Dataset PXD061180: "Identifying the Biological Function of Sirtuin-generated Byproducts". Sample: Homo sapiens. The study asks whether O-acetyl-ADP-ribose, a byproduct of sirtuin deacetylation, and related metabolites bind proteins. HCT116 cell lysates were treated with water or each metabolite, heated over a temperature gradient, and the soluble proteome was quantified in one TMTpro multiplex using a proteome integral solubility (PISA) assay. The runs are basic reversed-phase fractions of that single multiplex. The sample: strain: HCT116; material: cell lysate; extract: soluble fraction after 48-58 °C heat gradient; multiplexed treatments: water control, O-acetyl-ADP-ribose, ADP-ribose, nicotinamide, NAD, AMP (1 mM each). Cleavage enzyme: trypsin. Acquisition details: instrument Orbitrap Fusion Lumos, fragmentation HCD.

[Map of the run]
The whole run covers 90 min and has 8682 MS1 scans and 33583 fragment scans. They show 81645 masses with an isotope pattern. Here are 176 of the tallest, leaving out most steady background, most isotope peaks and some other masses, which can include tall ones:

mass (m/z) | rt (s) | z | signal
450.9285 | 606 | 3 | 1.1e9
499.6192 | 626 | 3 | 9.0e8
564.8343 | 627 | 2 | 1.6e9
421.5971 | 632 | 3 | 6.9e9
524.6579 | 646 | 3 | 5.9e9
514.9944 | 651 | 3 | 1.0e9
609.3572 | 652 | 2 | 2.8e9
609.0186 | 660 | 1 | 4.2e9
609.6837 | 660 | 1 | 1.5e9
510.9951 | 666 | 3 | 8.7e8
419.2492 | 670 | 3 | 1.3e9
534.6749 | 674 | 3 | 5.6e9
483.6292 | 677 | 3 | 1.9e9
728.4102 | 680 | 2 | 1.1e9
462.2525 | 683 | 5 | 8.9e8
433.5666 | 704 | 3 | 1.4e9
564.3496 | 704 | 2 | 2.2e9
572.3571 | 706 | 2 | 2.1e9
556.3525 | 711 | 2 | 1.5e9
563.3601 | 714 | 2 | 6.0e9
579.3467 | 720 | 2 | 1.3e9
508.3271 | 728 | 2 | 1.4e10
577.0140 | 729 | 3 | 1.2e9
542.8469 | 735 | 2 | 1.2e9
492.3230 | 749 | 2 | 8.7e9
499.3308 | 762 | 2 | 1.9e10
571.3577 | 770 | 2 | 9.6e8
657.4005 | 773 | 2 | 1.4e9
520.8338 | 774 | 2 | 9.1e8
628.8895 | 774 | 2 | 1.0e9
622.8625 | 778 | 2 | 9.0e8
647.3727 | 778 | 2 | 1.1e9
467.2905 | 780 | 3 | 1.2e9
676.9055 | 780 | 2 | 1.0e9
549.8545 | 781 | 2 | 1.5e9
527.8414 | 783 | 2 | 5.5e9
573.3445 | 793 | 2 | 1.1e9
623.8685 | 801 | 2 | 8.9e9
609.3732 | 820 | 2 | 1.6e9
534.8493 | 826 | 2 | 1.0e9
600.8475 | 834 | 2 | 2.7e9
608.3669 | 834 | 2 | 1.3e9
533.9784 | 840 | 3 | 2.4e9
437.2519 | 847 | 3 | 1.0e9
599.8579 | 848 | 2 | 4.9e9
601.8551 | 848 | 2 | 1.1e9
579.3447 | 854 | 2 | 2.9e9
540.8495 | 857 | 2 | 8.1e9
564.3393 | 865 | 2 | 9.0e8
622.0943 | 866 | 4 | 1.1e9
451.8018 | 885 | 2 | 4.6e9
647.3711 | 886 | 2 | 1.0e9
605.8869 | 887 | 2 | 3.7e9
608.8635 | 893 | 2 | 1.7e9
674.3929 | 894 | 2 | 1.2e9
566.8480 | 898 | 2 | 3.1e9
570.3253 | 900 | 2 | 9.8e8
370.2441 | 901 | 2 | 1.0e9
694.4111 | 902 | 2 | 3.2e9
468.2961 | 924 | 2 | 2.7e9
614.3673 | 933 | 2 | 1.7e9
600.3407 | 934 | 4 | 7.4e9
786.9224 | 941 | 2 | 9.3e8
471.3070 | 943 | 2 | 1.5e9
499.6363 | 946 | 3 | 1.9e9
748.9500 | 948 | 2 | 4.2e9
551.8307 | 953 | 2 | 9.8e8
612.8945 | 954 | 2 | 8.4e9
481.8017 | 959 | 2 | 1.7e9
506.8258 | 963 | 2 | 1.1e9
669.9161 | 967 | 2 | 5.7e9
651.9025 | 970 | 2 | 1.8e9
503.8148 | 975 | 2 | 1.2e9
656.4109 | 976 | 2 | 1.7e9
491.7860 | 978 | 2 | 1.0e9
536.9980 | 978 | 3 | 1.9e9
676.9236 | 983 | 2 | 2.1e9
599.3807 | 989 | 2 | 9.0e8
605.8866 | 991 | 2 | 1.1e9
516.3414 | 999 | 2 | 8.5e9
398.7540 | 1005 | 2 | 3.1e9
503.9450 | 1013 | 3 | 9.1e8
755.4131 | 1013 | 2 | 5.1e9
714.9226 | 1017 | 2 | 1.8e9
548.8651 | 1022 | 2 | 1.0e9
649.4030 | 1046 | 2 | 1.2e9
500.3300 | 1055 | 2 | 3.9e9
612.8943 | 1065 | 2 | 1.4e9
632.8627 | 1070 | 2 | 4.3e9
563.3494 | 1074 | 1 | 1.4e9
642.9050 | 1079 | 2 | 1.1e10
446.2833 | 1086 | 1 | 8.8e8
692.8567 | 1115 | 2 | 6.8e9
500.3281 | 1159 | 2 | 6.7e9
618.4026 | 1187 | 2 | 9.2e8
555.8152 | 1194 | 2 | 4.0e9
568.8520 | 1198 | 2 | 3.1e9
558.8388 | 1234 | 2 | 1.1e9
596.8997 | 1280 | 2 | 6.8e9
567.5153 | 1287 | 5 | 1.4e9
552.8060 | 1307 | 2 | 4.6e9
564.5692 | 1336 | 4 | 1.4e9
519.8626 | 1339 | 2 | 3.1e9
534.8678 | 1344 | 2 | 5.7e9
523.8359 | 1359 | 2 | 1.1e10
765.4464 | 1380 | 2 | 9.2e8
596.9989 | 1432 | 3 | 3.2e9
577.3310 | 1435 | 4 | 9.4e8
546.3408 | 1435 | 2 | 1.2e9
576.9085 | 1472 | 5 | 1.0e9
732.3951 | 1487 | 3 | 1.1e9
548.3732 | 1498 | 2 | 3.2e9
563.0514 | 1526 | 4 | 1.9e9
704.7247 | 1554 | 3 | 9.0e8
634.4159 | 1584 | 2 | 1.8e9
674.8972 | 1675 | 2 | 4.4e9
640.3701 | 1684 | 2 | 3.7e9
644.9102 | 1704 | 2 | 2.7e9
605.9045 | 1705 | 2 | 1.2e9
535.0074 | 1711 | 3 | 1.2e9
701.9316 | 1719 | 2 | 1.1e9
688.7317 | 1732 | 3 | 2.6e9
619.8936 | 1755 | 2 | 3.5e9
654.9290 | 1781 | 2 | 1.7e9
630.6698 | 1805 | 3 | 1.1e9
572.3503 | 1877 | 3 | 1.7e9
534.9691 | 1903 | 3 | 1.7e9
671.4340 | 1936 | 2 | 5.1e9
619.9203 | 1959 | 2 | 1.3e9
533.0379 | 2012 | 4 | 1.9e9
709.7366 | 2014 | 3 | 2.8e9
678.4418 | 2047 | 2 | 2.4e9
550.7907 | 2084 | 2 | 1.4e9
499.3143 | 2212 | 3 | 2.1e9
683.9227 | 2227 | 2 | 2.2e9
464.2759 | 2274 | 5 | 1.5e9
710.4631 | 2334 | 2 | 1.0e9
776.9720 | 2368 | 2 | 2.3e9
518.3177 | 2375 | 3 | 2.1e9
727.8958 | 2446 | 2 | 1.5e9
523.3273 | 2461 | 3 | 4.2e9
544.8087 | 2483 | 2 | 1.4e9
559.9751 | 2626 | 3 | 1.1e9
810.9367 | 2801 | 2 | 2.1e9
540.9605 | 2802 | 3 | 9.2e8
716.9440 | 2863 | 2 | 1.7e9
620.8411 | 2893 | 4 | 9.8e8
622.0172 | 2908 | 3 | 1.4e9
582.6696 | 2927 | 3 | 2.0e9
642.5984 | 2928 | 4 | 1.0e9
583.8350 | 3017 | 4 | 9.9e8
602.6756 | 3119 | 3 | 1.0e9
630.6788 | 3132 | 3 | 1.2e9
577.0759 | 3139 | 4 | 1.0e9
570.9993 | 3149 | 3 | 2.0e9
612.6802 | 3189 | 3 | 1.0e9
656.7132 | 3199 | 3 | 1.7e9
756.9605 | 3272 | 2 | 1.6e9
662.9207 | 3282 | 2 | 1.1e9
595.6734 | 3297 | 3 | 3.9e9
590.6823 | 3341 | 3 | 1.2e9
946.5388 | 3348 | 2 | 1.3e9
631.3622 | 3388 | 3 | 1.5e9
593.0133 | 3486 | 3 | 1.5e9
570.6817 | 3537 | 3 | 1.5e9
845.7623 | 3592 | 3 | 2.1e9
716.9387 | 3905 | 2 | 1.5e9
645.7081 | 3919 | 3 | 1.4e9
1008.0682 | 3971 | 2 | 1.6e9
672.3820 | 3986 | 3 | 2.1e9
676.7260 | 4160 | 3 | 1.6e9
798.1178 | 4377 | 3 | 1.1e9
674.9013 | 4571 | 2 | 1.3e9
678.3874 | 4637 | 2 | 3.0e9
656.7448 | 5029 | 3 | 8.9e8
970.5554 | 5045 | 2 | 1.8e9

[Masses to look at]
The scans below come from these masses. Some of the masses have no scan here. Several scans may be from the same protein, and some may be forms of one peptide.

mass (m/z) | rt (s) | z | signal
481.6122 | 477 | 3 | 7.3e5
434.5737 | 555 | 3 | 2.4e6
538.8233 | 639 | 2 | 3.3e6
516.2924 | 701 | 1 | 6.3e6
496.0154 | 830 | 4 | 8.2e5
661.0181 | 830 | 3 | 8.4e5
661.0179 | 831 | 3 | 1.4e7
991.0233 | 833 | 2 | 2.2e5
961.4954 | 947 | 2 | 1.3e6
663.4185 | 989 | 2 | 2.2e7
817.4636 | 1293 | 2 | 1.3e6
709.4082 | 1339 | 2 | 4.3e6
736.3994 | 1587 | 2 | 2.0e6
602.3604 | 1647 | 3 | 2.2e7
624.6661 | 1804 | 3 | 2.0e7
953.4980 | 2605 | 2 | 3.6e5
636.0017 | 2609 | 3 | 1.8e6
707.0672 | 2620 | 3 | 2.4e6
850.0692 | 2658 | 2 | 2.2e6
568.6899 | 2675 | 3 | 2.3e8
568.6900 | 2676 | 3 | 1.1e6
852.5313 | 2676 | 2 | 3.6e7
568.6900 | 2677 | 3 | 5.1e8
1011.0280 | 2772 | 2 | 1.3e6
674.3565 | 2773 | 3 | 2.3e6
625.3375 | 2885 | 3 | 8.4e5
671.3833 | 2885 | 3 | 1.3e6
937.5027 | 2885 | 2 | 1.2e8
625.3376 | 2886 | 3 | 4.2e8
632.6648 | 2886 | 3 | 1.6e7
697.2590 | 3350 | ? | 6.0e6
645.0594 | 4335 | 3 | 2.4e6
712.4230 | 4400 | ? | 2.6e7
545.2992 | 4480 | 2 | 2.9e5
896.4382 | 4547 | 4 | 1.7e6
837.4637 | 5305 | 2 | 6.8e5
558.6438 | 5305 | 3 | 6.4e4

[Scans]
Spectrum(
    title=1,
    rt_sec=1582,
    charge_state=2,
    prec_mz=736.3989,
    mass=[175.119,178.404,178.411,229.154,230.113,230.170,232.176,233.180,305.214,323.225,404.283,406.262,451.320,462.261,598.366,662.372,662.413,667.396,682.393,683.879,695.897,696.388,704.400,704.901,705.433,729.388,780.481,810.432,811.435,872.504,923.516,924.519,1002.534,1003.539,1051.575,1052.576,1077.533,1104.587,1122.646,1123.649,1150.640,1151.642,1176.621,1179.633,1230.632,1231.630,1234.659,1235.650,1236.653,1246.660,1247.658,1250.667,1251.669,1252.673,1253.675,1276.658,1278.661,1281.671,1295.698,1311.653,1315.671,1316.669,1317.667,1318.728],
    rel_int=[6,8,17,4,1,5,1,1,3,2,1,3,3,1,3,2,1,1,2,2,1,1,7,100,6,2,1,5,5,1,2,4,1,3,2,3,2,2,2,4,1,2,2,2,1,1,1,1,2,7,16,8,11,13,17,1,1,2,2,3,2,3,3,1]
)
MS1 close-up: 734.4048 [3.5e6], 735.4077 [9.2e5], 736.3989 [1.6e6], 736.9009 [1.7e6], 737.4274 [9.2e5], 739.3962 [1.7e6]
Rank 1: (+304.21)-TFQELQVM(+15.99)R (probable)
Annotation: 175.119 (y1), 305.214 (whole tag), 406.262 (b1), 598.366 (y5-CH4SO), 704.400 (parent-CH4SO(2+)), 810.432 (b4), 923.516 (b5), 1002.534 (y8-CH4SO), 1051.575 (b6), 1122.646 (a7), 1150.640 (b7)

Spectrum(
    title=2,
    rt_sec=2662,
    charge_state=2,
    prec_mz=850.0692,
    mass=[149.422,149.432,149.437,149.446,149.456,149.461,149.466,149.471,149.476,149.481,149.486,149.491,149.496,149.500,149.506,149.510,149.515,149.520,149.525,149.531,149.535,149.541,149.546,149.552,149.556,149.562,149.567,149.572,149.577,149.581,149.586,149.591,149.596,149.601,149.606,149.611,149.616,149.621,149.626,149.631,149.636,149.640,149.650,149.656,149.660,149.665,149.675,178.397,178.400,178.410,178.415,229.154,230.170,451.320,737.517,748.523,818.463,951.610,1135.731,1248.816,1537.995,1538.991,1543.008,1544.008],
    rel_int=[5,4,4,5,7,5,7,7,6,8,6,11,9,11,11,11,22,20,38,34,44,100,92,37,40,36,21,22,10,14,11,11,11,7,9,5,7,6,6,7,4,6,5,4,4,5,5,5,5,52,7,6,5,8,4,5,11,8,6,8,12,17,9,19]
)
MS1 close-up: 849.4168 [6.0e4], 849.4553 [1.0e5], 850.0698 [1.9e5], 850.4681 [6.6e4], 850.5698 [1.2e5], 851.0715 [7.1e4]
Rank 1: (+304.21)-K(+304.21)VDALLK(+304.21) (probable)
Annotation: 451.320 (y1), 737.517 (b1), 748.523 (y4), 951.610 (b3), 1135.731 (b5), 1248.816 (b6)

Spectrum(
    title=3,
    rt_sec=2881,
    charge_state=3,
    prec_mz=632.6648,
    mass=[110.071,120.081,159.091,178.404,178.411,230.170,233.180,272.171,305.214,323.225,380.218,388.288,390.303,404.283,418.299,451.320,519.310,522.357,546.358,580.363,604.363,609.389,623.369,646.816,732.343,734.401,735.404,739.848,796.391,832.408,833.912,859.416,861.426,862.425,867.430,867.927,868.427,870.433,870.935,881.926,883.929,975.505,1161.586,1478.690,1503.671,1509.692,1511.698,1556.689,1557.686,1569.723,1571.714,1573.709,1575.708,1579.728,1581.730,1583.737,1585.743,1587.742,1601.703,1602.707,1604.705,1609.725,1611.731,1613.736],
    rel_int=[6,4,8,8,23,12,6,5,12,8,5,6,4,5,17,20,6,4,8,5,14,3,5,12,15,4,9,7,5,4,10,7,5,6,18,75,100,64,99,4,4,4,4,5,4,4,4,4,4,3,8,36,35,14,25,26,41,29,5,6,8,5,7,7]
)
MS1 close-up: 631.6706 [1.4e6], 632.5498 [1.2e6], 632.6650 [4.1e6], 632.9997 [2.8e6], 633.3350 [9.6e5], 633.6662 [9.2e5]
Rank 1: (+304.21)-LGEMWSEQSAK(+304.21) with a sodium ion in place of a proton (+21.982 Da); the site is not settled (uncertain)
Annotation: 159.091 (imm. W), 305.214 (whole tag), 390.303 (a1), 418.299 (b1), 451.320 (y1), 522.357 (y2), 604.363 (b3), 609.389 (y3), 646.816 (y8(2+)), 735.404 (b4), 739.848 (y10(2+)), 975.505 (y6), 1161.586 (y7), 1478.690 (y10)

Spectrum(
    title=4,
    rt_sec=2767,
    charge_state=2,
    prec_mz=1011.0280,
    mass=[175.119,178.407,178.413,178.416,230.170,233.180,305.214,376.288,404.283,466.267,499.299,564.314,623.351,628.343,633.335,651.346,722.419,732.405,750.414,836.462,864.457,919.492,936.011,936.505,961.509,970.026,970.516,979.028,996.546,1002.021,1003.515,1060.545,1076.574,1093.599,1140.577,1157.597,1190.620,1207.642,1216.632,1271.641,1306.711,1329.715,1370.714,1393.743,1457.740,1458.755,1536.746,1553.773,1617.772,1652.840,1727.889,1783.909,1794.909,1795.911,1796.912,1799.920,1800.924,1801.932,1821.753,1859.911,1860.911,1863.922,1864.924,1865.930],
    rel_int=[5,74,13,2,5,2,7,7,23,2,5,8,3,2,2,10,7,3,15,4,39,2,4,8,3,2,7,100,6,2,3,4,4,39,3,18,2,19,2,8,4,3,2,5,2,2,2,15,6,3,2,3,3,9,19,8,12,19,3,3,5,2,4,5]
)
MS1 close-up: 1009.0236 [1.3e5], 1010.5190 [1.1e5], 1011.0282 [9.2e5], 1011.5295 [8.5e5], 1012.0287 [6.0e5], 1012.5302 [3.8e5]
Rank 1: (+304.21)-VC(+57.02)SVNPPSAIEM(+15.99)QLR (secure)
Annotation: 175.119 (y1), 305.214 (whole tag), 376.288 (a1), 404.283 (b1), 466.267 (int. PPSAI), 499.299 (y4-CH4SO), 564.314 (b2), 623.351 (a3), 628.343 (y5-CH4SO), 633.335 (b3-H2O), 651.346 (b3), 722.419 (a4), 732.405 (b4-H2O), 750.414 (b4), 836.462 (a5), 864.457 (b5), 961.509 (b6), 979.028 (parent-CH4SO(2+)), 996.546 (y9-CH4SO), 1002.021 (parent-H2O(2+)), 1060.545 (y9), 1093.599 (y10-CH4SO), 1140.577 (y10-NH3), 1157.597 (y10), 1207.642 (y11-CH4SO), 1216.632 (b9), 1271.641 (y11), 1306.711 (y12-CH4SO), 1329.715 (b10), 1370.714 (y12), 1393.743 (y13-CH4SO), 1457.740 (y13), 1458.755 (b11), 1553.773 (y14-CH4SO), 1617.772 (y14)

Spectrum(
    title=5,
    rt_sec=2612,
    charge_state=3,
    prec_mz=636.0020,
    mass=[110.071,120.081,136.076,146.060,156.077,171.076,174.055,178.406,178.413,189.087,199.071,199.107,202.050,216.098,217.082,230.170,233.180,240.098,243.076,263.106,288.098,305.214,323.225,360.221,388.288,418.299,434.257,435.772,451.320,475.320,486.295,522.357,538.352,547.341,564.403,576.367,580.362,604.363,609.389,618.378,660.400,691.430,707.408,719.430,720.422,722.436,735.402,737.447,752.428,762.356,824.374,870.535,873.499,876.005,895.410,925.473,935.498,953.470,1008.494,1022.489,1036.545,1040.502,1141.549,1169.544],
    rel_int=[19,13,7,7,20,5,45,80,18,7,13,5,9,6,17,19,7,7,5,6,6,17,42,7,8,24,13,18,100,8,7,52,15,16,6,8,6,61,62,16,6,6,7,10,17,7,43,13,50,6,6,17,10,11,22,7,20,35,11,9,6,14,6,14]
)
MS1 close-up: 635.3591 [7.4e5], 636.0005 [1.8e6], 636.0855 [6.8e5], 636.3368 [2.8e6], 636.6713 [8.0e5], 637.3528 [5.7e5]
Rank 1: (+304.21)-LGEMW(+31.99)SEQSAK(+304.21) (probable)
Annotation: 189.087 (int. SE-CO), 199.071 (int. SE-H2O), 216.098 (int. QS), 217.082 (int. SE), 305.214 (whole tag), 360.221 (y4-H2O(2+)), 418.299 (b1), 451.320 (y1), 475.320 (b2), 522.357 (y2), 576.367 (a3), 604.363 (b3), 609.389 (y3), 707.408 (a4), 719.430 (y4-H2O), 720.422 (y4-NH3), 735.402 (b4), 737.447 (y4), 925.473 (a5), 953.470 (b5), 1022.489 (b6-H2O), 1040.502 (b6), 1141.549 (a7), 1169.544 (b7)

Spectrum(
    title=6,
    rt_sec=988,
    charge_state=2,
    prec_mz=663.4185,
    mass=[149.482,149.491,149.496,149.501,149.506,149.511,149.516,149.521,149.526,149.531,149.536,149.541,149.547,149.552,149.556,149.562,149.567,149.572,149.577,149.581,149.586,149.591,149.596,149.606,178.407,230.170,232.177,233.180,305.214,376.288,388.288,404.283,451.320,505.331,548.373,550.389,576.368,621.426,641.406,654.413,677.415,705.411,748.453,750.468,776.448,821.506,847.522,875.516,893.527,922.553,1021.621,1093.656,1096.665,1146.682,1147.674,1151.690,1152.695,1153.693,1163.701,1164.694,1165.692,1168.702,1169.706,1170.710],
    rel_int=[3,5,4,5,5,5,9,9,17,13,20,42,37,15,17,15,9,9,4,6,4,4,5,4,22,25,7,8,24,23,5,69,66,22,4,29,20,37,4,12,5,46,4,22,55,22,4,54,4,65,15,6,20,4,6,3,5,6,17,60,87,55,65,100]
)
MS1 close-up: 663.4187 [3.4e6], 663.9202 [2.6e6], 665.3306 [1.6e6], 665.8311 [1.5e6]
Rank 1: (+304.21)-VTAEAVK(+304.21) (secure)
Annotation: 305.214 (whole tag), 376.288 (a1), 404.283 (b1), 451.320 (y1), 505.331 (b2), 548.373 (a3), 550.389 (y2), 576.368 (b3), 621.426 (y3), 654.413 (parent-H2O(2+)), 677.415 (a4), 705.411 (b4), 748.453 (a5), 750.468 (y4), 776.448 (b5), 821.506 (y5), 847.522 (a6), 875.516 (b6), 922.553 (y6)

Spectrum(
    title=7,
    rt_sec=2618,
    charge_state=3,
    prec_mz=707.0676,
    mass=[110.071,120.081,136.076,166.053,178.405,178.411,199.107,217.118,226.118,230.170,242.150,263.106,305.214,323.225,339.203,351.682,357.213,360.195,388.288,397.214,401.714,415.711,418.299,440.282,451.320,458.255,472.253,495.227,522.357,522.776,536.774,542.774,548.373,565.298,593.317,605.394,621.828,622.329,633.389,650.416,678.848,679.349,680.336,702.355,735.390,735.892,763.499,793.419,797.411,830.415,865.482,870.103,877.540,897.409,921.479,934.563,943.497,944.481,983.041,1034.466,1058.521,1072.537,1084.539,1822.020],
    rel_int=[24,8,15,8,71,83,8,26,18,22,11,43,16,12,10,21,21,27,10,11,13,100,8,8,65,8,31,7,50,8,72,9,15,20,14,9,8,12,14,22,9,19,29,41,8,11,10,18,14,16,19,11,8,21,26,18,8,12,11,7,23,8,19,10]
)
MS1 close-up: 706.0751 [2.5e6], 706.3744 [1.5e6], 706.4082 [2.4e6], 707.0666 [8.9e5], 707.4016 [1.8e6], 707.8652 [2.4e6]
Rank 1: (+304.21)-MEHQLELGNLQAK(+304.21) (secure)
Annotation: 110.071 (imm. H), 242.150 (int. QL), 305.214 (whole tag), 351.682 (b3(2+)), 415.711 (b4(2+)), 451.320 (y1), 472.253 (b5(2+)), 522.357 (y2), 536.774 (b6(2+)), 565.298 (b2), 593.317 (b7(2+)), 621.828 (b8(2+)), 622.329 (b8(2+) iso1), 633.389 (y3-NH3), 650.416 (y3), 678.848 (b9(2+)), 702.355 (b3), 735.390 (b10(2+)), 735.892 (b10(2+) iso1), 763.499 (y4), 830.415 (b4), 877.540 (y5), 934.563 (y6), 943.497 (b5), 1072.537 (b6)

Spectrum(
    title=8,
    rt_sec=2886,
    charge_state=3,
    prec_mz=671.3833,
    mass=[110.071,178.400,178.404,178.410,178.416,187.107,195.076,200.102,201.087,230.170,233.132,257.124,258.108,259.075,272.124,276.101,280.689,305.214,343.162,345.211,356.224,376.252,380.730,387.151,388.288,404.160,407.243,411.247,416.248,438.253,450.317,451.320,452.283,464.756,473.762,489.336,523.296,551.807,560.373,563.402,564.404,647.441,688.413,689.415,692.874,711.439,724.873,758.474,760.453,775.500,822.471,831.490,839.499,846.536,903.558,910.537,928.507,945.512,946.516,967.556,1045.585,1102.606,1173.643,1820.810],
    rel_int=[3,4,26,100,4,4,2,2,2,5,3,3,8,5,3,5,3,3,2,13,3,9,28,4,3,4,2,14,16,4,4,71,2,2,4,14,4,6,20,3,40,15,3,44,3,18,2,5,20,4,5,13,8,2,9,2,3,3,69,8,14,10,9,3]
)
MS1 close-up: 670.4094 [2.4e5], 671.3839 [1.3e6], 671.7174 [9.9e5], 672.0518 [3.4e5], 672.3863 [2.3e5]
Rank 1: (+304.21)-ALAEAADVGAQM(+15.99)IK(+304.21) (secure)
Annotation: 200.102 (int. AQ), 201.087 (int. AE), 257.124 (int. GAQ), 258.108 (int. AAD), 272.124 (int. AEA), 276.101 (int. QM(+15.99)), 305.214 (whole tag), 343.162 (int. AEAA), 356.224 (y3(2+)), 376.252 (b1), 387.151 (int. EAAD), 404.160 (int. GAQM(+15.99)), 451.320 (y1), 489.336 (b2), 560.373 (b3), 564.404 (y2), 647.441 (y3-CH4SO), 689.415 (b4), 711.439 (y3), 760.453 (b5), 775.500 (y4-CH4SO), 822.471 (y4-NH3), 831.490 (b6), 839.499 (y4), 846.536 (y5-CH4SO), 903.558 (y6-CH4SO), 910.537 (y5), 928.507 (b7-H2O), 946.516 (b7), 967.556 (y6), 1045.585 (b8), 1102.606 (b9), 1173.643 (b10)

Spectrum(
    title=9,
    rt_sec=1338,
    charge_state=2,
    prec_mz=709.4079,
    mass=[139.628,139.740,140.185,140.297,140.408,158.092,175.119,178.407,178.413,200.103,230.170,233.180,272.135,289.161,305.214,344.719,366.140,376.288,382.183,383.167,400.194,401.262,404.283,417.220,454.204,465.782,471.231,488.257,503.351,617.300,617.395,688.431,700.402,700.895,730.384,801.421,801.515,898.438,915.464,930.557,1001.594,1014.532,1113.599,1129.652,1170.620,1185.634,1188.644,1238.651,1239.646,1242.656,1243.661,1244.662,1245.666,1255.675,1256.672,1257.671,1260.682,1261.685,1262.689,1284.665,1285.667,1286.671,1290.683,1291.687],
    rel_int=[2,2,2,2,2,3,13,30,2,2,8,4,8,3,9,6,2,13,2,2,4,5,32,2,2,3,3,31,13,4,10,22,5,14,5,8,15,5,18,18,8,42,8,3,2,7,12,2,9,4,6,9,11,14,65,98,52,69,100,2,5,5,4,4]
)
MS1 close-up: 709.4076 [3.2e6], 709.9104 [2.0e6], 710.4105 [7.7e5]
Rank 1: (+304.21)-VVNALEAQNR (secure)
Annotation: 158.092 (y1-NH3), 175.119 (y1), 272.135 (y2-NH3), 289.161 (y2), 305.214 (whole tag), 376.288 (a1), 400.194 (y3-NH3), 404.283 (b1), 417.220 (y3), 471.231 (y4-NH3), 488.257 (y4), 503.351 (b2), 617.300 (y5), 617.395 (b3), 688.431 (b4), 700.402 (parent-H2O(2+)), 700.895 (parent-NH3(2+)), 730.384 (y6), 801.421 (y7), 801.515 (b5), 898.438 (y8-NH3), 915.464 (y8), 930.557 (b6), 1001.594 (b7), 1014.532 (y9), 1129.652 (b8)

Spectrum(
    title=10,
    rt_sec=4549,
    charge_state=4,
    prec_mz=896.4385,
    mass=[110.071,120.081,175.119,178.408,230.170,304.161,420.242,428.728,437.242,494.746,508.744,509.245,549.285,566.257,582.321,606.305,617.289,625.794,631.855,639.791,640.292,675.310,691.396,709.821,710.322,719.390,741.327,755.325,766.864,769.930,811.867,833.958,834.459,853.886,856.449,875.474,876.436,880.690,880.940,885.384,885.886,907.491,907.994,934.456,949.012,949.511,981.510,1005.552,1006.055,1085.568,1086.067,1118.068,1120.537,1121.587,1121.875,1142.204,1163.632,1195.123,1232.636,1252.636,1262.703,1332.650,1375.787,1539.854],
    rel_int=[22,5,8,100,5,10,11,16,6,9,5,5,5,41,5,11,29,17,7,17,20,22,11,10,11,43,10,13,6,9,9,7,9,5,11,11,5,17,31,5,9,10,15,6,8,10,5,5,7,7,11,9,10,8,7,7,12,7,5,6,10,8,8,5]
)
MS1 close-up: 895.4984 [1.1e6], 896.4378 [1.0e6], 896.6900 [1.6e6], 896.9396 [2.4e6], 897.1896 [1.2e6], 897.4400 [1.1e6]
Rank 1: (+304.21)-DEGLHC(+57.02)DFAC(+57.02)LM(+15.99)FQYLVNK(+304.21)PSEER (secure)
Annotation: 110.071 (imm. H), 120.081 (imm. F), 175.119 (y1), 304.161 (y2), 420.242 (b1), 428.728 (b5(2+)), 508.744 (b6(2+)), 509.245 (b6(2+) iso1), 549.285 (b2), 566.257 (b7(2+)), 582.321 (y7(2+)), 606.305 (b3), 617.289 (y5), 631.855 (y8(2+)), 639.791 (b8(2+)), 640.292 (b8(2+) iso1), 675.310 (b9(2+)), 691.396 (a4), 719.390 (b4), 755.325 (b10(2+)), 769.930 (y10(2+)), 811.867 (b11(2+)), 833.958 (y11(2+)), 834.459 (y11(2+) iso1), 856.449 (b5), 885.384 (b12(2+)), 885.886 (b12(2+) iso1), 907.491 (y12(2+)), 907.994 (y12(2+) iso1), 1163.632 (y7), 1262.703 (y8), 1375.787 (y9)

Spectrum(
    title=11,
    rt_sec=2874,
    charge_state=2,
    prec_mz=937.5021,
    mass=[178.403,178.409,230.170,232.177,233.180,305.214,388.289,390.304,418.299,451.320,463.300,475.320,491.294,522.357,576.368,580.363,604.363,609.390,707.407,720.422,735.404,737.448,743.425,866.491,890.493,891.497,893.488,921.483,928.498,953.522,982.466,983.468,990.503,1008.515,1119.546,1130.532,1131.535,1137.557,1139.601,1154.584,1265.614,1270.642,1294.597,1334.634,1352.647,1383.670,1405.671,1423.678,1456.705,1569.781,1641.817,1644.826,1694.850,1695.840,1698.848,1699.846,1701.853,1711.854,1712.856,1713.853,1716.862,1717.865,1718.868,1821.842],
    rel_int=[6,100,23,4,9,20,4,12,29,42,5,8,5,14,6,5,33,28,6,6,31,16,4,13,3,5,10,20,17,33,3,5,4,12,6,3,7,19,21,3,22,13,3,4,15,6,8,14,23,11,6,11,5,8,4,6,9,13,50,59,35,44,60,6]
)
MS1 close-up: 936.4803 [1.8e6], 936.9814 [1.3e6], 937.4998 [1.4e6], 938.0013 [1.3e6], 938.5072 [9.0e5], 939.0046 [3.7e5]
Relative to scan 5, this peptide measures about 31.99 Da lighter. Shared peaks include scan 5's b1, b2, b3, b4, y1, y2, y3 and y4. Moved by the same mass: scan 5's b5 to 921.483, b6 to 1008.515, b7 to 1137.557.
Rank 1: (+304.21)-LGEMWSEQSAK(+304.21) (secure)
Annotation: 305.214 (whole tag), 390.304 (a1), 418.299 (b1), 451.320 (y1), 475.320 (b2), 522.357 (y2), 576.368 (a3), 604.363 (b3), 609.390 (y3), 707.407 (a4), 720.422 (y4-NH3), 735.404 (b4), 737.448 (y4), 866.491 (y5), 893.488 (a5), 921.483 (b5), 928.498 (parent-H2O(2+)), 953.522 (y6), 990.503 (b6-H2O), 1008.515 (b6), 1119.546 (b7-H2O), 1137.557 (b7), 1139.601 (y7), 1265.614 (b8), 1270.642 (y8), 1334.634 (b9-H2O), 1352.647 (b9), 1405.671 (b10-H2O), 1423.678 (b10), 1456.705 (y10)

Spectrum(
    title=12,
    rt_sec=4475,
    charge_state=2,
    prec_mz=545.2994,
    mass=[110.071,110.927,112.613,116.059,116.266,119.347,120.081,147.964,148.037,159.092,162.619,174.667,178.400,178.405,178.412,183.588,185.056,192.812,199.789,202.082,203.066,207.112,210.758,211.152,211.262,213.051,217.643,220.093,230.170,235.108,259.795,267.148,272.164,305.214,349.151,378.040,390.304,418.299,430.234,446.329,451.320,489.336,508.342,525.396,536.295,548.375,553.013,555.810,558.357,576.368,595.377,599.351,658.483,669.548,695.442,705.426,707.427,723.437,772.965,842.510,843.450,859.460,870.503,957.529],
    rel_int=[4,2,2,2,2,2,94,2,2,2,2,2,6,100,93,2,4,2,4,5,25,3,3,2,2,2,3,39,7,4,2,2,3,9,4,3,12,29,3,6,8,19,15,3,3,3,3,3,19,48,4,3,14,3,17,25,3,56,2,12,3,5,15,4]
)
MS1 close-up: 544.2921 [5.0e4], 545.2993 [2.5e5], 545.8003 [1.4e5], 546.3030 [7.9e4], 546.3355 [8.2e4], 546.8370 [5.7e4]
Rank 1: (+304.21)-IASFFSN (secure)
Annotation: 120.081 (imm. F), 202.082 (y2-H2O), 203.066 (y2-NH3), 207.112 (int. SF-CO), 220.093 (y2), 235.108 (int. SF), 305.214 (whole tag), 349.151 (y3-H2O), 390.304 (a1), 418.299 (b1), 489.336 (b2), 536.295 (parent-H2O(2+)), 548.375 (a3), 558.357 (b3-H2O), 576.368 (b3), 695.442 (a4), 705.426 (b4-H2O), 723.437 (b4), 842.510 (a5), 870.503 (b5), 957.529 (b6)

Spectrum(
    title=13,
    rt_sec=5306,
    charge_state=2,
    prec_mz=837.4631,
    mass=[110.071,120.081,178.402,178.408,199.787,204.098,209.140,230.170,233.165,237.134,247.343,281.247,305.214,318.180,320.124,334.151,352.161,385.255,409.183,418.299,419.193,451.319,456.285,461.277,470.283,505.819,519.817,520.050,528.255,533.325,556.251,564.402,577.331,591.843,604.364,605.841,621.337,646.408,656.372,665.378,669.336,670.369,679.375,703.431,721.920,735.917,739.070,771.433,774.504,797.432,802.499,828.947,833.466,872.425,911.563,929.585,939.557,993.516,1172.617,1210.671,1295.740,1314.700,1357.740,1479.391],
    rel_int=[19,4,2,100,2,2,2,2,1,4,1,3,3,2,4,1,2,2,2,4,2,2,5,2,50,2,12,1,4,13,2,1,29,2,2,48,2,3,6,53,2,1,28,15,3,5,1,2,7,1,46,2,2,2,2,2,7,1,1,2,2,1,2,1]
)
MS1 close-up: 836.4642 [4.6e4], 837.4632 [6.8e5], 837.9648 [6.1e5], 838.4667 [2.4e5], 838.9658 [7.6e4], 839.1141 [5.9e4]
Rank 1: (+304.21)-IDLGVHVDGFIAN (secure)
Annotation: 110.071 (imm. H), 120.081 (imm. F), 204.098 (y2), 209.140 (int. VH-CO), 237.134 (int. VH), 305.214 (whole tag), 318.180 (int. GFI), 320.124 (int. DGF), 352.161 (int. HVD), 409.183 (int. HVDG), 418.299 (b1), 419.193 (int. VDGF), 461.277 (b6-H2O(2+)), 470.283 (b6(2+)), 519.817 (b7(2+)), 533.325 (b2), 577.331 (b8(2+)), 605.841 (b9(2+)), 646.408 (b3), 670.369 (b10-H2O(2+)), 679.375 (b10(2+)), 703.431 (b4), 735.917 (b11(2+)), 771.433 (b12(2+)), 774.504 (a5), 802.499 (b5), 828.947 (parent-NH3(2+)), 872.425 (y8), 911.563 (a6), 939.557 (b6), 1210.671 (b9), 1357.740 (b10)

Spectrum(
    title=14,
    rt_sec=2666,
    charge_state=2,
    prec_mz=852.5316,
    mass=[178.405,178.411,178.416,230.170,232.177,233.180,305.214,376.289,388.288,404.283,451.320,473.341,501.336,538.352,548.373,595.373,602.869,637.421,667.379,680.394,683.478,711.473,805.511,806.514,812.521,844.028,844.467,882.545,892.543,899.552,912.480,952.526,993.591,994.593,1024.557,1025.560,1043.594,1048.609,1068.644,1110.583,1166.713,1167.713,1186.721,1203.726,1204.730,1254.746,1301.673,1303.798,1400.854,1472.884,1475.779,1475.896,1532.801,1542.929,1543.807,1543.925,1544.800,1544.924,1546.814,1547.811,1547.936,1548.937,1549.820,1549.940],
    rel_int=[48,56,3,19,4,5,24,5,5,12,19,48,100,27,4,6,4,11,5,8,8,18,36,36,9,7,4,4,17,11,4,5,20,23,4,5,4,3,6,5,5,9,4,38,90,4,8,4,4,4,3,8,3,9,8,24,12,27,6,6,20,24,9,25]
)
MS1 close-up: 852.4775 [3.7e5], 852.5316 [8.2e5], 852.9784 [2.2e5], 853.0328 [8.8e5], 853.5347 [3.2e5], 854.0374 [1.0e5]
Rank 1: (+304.21)-PVPITSPAVSK(+304.21) (secure)
Annotation: 305.214 (whole tag), 451.320 (y1), 473.341 (a2), 501.336 (b2), 538.352 (y2), 637.421 (y3), 683.478 (a4), 711.473 (b4), 805.511 (y5), 806.514 (y5 iso1), 812.521 (b5), 892.543 (y6), 899.552 (b6), 993.591 (y7), 994.593 (y7 iso1), 1166.713 (b9), 1203.726 (y9)

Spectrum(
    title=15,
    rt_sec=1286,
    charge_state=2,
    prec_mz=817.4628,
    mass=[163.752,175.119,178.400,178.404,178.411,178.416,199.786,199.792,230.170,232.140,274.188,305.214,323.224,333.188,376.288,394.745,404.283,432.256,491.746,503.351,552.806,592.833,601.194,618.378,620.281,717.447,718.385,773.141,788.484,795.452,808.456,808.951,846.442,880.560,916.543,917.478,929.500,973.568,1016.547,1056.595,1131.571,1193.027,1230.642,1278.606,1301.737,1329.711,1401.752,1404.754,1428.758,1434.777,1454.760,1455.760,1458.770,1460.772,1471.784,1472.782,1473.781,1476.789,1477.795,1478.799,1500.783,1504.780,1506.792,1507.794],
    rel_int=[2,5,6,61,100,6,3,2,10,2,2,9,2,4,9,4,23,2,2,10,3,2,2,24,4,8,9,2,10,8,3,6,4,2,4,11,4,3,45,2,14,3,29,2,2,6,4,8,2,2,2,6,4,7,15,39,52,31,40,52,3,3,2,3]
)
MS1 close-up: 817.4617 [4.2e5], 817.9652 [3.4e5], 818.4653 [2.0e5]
Rank 1: (+304.21)-VVDVAQGTQVTGR (secure)
Annotation: 175.119 (y1), 232.140 (y2), 305.214 (whole tag), 333.188 (y3), 376.288 (a1), 404.283 (b1), 432.256 (y4), 503.351 (b2), 618.378 (b3), 717.447 (b4), 718.385 (y7), 788.484 (b5), 808.456 (parent-H2O(2+)), 808.951 (parent-NH3(2+)), 846.442 (y8), 916.543 (b6), 917.478 (y9), 973.568 (b7), 1016.547 (y10), 1056.595 (b8-H2O), 1131.571 (y11), 1230.642 (y12), 1301.737 (b10)

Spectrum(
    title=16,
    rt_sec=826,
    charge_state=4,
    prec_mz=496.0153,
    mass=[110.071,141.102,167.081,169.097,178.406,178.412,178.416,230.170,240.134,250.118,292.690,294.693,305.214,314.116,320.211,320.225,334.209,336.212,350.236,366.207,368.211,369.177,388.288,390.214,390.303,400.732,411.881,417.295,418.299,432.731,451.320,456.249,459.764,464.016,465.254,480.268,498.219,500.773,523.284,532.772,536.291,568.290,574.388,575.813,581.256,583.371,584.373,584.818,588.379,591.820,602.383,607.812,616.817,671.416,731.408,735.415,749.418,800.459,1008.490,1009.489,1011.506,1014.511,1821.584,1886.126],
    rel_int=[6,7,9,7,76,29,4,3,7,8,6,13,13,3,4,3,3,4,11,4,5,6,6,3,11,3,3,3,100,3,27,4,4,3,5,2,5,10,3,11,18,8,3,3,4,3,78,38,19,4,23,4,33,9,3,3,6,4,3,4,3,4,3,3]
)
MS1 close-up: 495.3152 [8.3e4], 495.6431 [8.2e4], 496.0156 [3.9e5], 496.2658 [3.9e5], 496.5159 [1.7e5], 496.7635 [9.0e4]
Rank 1: (+304.21)-LPSM(+15.99)PAAEEM(+15.99)HK(+304.21) (secure)
Annotation: 110.071 (imm. H), 141.102 (int. PA-CO), 169.097 (int. PA), 240.134 (int. PAA), 294.693 (y2(2+)), 305.214 (whole tag), 336.212 (y3-CH4SO(2+)), 368.211 (y3(2+)), 369.177 (int. PAAE), 390.303 (a1), 400.732 (y4-CH4SO(2+)), 418.299 (b1), 432.731 (y4(2+)), 451.320 (y1), 498.219 (int. PAAEE), 500.773 (y6-CH4SO(2+)), 532.772 (y6(2+)), 536.291 (y7-CH4SO(2+)), 568.290 (y7(2+)), 574.388 (a3), 584.373 (b3-H2O), 584.818 (y8-CH4SO(2+)), 588.379 (y2), 602.383 (b3), 607.812 (y8-H2O(2+)), 616.817 (y8(2+)), 671.416 (y3-CH4SO), 731.408 (b4-H2O), 735.415 (y3), 749.418 (b4), 800.459 (y4-CH4SO)

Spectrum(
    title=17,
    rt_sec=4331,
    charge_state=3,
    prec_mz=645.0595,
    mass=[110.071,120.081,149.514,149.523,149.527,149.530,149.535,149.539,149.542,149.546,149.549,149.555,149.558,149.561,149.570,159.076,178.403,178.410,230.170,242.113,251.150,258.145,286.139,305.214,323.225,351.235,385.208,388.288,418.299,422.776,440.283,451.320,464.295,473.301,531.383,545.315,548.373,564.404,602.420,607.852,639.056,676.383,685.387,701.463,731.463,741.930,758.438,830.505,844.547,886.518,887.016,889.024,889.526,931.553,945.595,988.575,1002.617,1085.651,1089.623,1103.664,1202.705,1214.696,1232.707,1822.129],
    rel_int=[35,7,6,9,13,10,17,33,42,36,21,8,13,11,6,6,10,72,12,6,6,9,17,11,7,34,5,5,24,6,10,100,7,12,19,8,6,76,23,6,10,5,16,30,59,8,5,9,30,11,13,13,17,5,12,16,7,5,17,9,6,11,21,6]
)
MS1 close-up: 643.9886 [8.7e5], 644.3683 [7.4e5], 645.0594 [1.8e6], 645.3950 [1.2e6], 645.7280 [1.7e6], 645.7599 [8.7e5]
Rank 1: (+304.21)-ILAQ(+0.98)ITGTEHLK(+304.21) (secure)
Annotation: 110.071 (imm. H), 159.076 (int. TG), 251.150 (int. HL), 305.214 (whole tag), 351.235 (y3(2+)), 418.299 (b1), 451.320 (y1), 531.383 (b2), 545.315 (y7(2+)), 564.404 (y2), 602.420 (b3), 639.056 (parent-H2O(3+)), 676.383 (b10-H2O(2+)), 685.387 (b10(2+)), 701.463 (y3), 731.463 (b4), 741.930 (b11(2+)), 758.438 (y11(2+)), 830.505 (y4), 844.547 (b5), 931.553 (y5), 945.595 (b6), 988.575 (y6), 1002.617 (b7), 1085.651 (b8-H2O), 1089.623 (y7), 1103.664 (b8), 1202.705 (y8), 1214.696 (b9-H2O), 1232.707 (b9)

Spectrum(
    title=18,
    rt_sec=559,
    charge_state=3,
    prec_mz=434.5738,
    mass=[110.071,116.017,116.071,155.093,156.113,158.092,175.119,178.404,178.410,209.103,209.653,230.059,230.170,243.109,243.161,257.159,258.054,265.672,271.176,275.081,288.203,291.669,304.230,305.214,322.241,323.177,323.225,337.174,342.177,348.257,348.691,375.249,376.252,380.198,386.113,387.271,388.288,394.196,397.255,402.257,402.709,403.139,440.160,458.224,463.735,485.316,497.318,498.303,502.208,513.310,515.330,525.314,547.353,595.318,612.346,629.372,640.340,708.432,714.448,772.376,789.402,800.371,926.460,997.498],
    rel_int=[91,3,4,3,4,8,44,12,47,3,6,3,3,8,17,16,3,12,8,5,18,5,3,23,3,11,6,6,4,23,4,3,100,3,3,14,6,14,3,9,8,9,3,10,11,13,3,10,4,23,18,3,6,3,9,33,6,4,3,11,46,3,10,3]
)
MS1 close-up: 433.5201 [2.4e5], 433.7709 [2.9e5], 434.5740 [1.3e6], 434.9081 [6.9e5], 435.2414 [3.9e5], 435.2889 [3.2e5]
Rank 1: (+304.21)-AHC(+57.02)NQVIR (secure)
Annotation: 110.071 (imm. H), 158.092 (y1-NH3), 175.119 (y1), 243.109 (int. NQ), 257.159 (b2(2+)), 271.176 (y2-NH3), 275.081 (int. C(+57.02)N), 288.203 (y2), 305.214 (whole tag), 337.174 (b3(2+)), 342.177 (int. NQV), 348.257 (a1), 376.252 (b1), 387.271 (y3), 394.196 (b4(2+)), 403.139 (int. C(+57.02)NQ), 458.224 (b5(2+)), 463.735 (y7(2+)), 485.316 (a2), 497.318 (y4-H2O), 498.303 (y4-NH3), 502.208 (int. C(+57.02)NQV), 513.310 (b2), 515.330 (y4), 612.346 (y5-NH3), 629.372 (y5), 772.376 (y6-NH3), 789.402 (y6), 926.460 (y7)

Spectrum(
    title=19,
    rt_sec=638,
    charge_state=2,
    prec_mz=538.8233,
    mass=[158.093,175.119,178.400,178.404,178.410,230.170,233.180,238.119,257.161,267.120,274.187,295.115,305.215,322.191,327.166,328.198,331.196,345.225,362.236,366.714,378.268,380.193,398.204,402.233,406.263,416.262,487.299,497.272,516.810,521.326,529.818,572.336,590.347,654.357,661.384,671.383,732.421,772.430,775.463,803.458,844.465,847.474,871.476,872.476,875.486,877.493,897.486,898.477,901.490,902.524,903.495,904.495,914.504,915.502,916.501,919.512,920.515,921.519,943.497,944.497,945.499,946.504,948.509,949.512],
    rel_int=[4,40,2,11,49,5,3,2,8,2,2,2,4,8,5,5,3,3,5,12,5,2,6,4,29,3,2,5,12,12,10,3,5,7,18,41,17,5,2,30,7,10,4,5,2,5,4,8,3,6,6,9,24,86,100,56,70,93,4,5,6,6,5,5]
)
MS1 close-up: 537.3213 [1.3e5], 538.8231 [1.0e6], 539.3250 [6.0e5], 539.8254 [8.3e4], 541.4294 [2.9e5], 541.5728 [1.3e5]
Rank 1: (+304.21)-TPSAAAVR (secure)
Annotation: 158.093 (y1-NH3), 175.119 (y1), 257.161 (y2-NH3), 274.187 (y2), 305.215 (whole tag), 327.166 (int. PSAA), 328.198 (y3-NH3), 345.225 (y3), 378.268 (a1), 398.204 (int. PSAAA), 406.263 (b1), 416.262 (y4), 487.299 (y5), 497.272 (int. PSAAAV), 529.818 (parent-H2O(2+)), 572.336 (b3-H2O), 590.347 (b3), 654.357 (y7-NH3), 661.384 (b4), 671.383 (y7), 732.421 (b5), 775.463 (a6), 803.458 (b6), 902.524 (b7)

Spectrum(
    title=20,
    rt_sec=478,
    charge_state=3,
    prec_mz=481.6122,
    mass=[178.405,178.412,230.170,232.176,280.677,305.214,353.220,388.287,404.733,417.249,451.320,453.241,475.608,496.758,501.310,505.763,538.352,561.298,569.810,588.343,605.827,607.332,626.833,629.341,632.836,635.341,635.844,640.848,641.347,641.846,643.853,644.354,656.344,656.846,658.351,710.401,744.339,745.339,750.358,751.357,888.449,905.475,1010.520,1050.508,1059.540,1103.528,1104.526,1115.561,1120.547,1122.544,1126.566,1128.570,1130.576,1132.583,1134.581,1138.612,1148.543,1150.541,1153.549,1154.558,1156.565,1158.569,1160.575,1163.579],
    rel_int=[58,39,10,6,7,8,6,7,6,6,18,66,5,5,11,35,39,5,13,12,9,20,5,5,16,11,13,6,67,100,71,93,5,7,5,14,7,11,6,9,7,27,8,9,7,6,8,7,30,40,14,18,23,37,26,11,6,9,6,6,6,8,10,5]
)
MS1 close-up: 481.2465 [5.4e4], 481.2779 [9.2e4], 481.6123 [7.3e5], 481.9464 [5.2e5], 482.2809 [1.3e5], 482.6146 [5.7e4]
Rank 1: (+304.21)-RGSQGDSK(+304.21) (probable)
Annotation: 305.214 (whole tag), 451.320 (y1), 453.241 (b6(2+)), 475.608 (parent-H2O(3+)), 496.758 (b7(2+)), 501.310 (b2-NH3), 538.352 (y2), 588.343 (b3-NH3), 710.401 (y4), 888.449 (b6-NH3), 905.475 (b6)

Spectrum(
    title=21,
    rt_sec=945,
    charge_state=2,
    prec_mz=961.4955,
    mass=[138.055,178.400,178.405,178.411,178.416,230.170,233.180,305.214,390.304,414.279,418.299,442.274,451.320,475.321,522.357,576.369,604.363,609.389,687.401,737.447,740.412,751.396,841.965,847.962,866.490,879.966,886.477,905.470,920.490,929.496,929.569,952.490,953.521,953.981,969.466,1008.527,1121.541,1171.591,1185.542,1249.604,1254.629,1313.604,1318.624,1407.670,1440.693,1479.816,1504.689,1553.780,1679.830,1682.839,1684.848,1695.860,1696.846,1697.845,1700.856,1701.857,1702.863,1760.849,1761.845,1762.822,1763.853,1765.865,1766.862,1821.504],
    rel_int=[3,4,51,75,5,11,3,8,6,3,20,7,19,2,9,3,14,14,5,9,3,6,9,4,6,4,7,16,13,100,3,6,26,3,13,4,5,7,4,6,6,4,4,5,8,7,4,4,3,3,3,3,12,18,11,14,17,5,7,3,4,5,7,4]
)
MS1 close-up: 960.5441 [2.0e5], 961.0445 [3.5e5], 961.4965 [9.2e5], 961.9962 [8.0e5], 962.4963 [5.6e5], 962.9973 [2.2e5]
Compared with scan 5, this peptide measures about 15.99 Da heavier. The peaks in common include that scan's b1, b2, b3, y1, y2, y3 and y4. Shifted by that mass: scan 5's b4 to 751.396, b5 to 969.466, b7 to 1185.542.
Rank 1: (+304.21)-LGEM(+15.99)W(+31.99)SEQSAK(+304.21) (probable)
Annotation: 305.214 (whole tag), 390.304 (a1), 418.299 (b1), 451.320 (y1), 475.321 (b2), 522.357 (y2), 576.369 (a3), 604.363 (b3), 609.389 (y3), 687.401 (b4-CH4SO), 737.447 (y4), 751.396 (b4), 866.490 (y5), 905.470 (b5-CH4SO), 929.496 (parent-CH4SO(2+)), 952.490 (parent-H2O(2+)), 953.521 (y6), 969.466 (b5), 1121.541 (b7-CH4SO), 1171.591 (y7), 1185.542 (b7), 1249.604 (b8-CH4SO), 1254.629 (y8-CH4SO), 1313.604 (b8), 1318.624 (y8), 1407.670 (b10-CH4SO), 1440.693 (y10-CH4SO), 1504.689 (y10)

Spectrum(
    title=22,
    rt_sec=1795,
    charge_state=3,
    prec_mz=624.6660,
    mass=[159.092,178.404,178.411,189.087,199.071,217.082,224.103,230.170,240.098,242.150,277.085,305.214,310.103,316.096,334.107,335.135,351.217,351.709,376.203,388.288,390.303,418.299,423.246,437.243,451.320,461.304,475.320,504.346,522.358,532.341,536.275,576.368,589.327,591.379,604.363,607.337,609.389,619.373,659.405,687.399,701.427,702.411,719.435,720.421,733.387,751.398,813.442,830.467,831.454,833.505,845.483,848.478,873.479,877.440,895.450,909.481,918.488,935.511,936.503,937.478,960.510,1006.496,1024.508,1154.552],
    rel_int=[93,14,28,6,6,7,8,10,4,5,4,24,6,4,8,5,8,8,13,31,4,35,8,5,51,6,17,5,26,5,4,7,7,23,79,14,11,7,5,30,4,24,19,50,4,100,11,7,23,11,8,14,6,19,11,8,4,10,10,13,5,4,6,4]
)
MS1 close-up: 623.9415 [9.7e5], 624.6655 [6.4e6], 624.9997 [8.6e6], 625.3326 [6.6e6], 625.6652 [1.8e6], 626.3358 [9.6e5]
Relative to scan 11, the neutral mass is about 2.01 Da lighter. Shared peaks include that scan's b1, b2, b3, y1 and y2.
Rank 1: (+304.21)-LGEM(+15.99)WSEQS(-18.01)AK(+304.21) (probable)
Annotation: 159.092 (imm. W), 189.087 (int. SE-CO), 199.071 (int. SE-H2O), 217.082 (int. SE), 277.085 (int. EM(+15.99)), 305.214 (whole tag), 316.096 (int. GEM(+15.99)-H2O), 334.107 (int. GEM(+15.99)), 351.217 (y4-H2O(2+)), 351.709 (y4-NH3(2+)), 390.303 (a1), 418.299 (b1), 451.320 (y1), 475.320 (b2), 504.346 (y2-H2O), 522.358 (y2), 576.368 (a3), 591.379 (y3), 604.363 (b3), 687.399 (b4-CH4SO), 701.427 (y4-H2O), 702.411 (y4-NH3), 719.435 (y4), 733.387 (b4-H2O), 751.398 (b4), 830.467 (y5-H2O), 831.454 (y5-NH3), 848.478 (y5), 873.479 (b5-CH4SO), 909.481 (a5), 918.488 (y6-NH3), 935.511 (y6), 937.478 (b5), 960.510 (b6-CH4SO), 1006.496 (b6-H2O), 1024.508 (b6)

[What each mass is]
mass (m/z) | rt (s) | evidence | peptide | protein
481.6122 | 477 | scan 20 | (+304.21)-RGSQGDSK(+304.21) | PDLIM5
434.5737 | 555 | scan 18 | (+304.21)-AHC(+57.02)NQVIR | PDLIM5
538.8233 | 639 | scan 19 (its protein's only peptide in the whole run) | (+304.21)-TPSAAAVR | CDCA5 (rests on one peptide)
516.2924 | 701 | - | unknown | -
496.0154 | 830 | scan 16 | (+304.21)-LPSM(+15.99)PAAEEM(+15.99)HK(+304.21) | ITPRID2
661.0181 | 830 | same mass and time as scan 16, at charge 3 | (+304.21)-LPSM(+15.99)PAAEEM(+15.99)HK(+304.21) | ITPRID2
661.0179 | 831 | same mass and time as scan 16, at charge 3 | (+304.21)-LPSM(+15.99)PAAEEM(+15.99)HK(+304.21) | ITPRID2
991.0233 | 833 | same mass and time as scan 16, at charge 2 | (+304.21)-LPSM(+15.99)PAAEEM(+15.99)HK(+304.21) | ITPRID2
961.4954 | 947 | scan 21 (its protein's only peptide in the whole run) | (+304.21)-LGEM(+15.99)W(+31.99)SEQSAK(+304.21) | HMGB2 (rests on one peptide)
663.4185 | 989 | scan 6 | (+304.21)-VTAEAVK(+304.21) | LRRC42
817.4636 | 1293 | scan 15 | (+304.21)-VVDVAQGTQVTGR | PA2G4
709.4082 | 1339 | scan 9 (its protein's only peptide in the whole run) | (+304.21)-VVNALEAQNR | MFN1 (rests on one peptide)
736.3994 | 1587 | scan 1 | (+304.21)-TFQELQVM(+15.99)R | ITPRID2
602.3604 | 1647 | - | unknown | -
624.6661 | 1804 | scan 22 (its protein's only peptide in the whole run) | (+304.21)-LGEM(+15.99)WSEQS(-18.01)AK(+304.21) | HMGB2 (rests on one peptide)
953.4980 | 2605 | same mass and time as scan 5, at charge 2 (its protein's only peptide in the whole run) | (+304.21)-LGEMW(+31.99)SEQSAK(+304.21) | HMGB2 (rests on one peptide)
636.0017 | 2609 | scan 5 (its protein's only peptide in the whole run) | (+304.21)-LGEMW(+31.99)SEQSAK(+304.21) | HMGB2 (rests on one peptide)
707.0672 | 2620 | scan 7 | (+304.21)-MEHQLELGNLQAK(+304.21) | CLIP2
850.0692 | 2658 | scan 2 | (+304.21)-K(+304.21)VDALLK(+304.21) | CLIP2
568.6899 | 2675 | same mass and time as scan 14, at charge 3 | (+304.21)-PVPITSPAVSK(+304.21) | PDLIM5
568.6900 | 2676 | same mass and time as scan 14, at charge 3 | (+304.21)-PVPITSPAVSK(+304.21) | PDLIM5
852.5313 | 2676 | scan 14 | (+304.21)-PVPITSPAVSK(+304.21) | PDLIM5
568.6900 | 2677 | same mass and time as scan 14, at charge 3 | (+304.21)-PVPITSPAVSK(+304.21) | PDLIM5
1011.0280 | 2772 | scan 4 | (+304.21)-VC(+57.02)SVNPPSAIEM(+15.99)QLR | ITPRID2
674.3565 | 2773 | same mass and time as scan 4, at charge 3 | (+304.21)-VC(+57.02)SVNPPSAIEM(+15.99)QLR | ITPRID2
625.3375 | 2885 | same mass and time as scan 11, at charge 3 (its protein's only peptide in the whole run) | (+304.21)-LGEMWSEQSAK(+304.21) | HMGB2 (rests on one peptide)
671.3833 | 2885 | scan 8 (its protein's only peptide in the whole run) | (+304.21)-ALAEAADVGAQM(+15.99)IK(+304.21) | TUT1 (rests on one peptide)
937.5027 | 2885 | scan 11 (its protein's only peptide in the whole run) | (+304.21)-LGEMWSEQSAK(+304.21) | HMGB2 (rests on one peptide)
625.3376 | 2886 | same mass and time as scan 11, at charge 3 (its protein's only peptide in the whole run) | (+304.21)-LGEMWSEQSAK(+304.21) | HMGB2 (rests on one peptide)
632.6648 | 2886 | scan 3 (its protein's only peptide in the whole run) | (+304.21)-LGEMWSEQSAK(+304.21) with a sodium ion in place of a proton (+21.982 Da); the site is not settled (only a guess) | HMGB2, if the peptide is right (rests on one peptide)
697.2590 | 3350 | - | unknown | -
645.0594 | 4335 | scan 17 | (+304.21)-ILAQ(+0.98)ITGTEHLK(+304.21) | PDLIM5
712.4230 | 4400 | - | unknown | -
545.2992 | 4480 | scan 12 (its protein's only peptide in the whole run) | (+304.21)-IASFFSN | PPP1R21 (rests on one peptide)
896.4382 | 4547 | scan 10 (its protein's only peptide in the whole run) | (+304.21)-DEGLHC(+57.02)DFAC(+57.02)LM(+15.99)FQYLVNK(+304.21)PSEER | RRM2B (rests on one peptide)
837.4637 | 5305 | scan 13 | (+304.21)-IDLGVHVDGFIAN | PA2G4
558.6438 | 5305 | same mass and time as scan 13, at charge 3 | (+304.21)-IDLGVHVDGFIAN | PA2G4

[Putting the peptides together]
- Scans 1, 4 and 16: 3 peptides of Protein ITPRID2 (ITPRID2, P28290). These scans cover residues 900-914, 957-965 and 1201-1212 of its 1259 residues.
- Scans 2 and 7: 2 peptides of CAP-Gly domain-containing linker protein 2 (CLIP2, Q9UDT6). These scans cover residues 658-670 and 866-872 of its 1046 residues.
- Scans 13 and 15: 2 peptides of Proliferation-associated protein 2G4 (PA2G4, Q9UQ80). These scans cover residues 108-120 and 126-138 of its 394 residues.
- Scans 14, 17, 18 and 20: 4 peptides of PDZ and LIM domain protein 5 (PDLIM5, Q96HC4). These scans cover residues 106-116, 226-233, 285-296 and 421-428 of its 596 residues.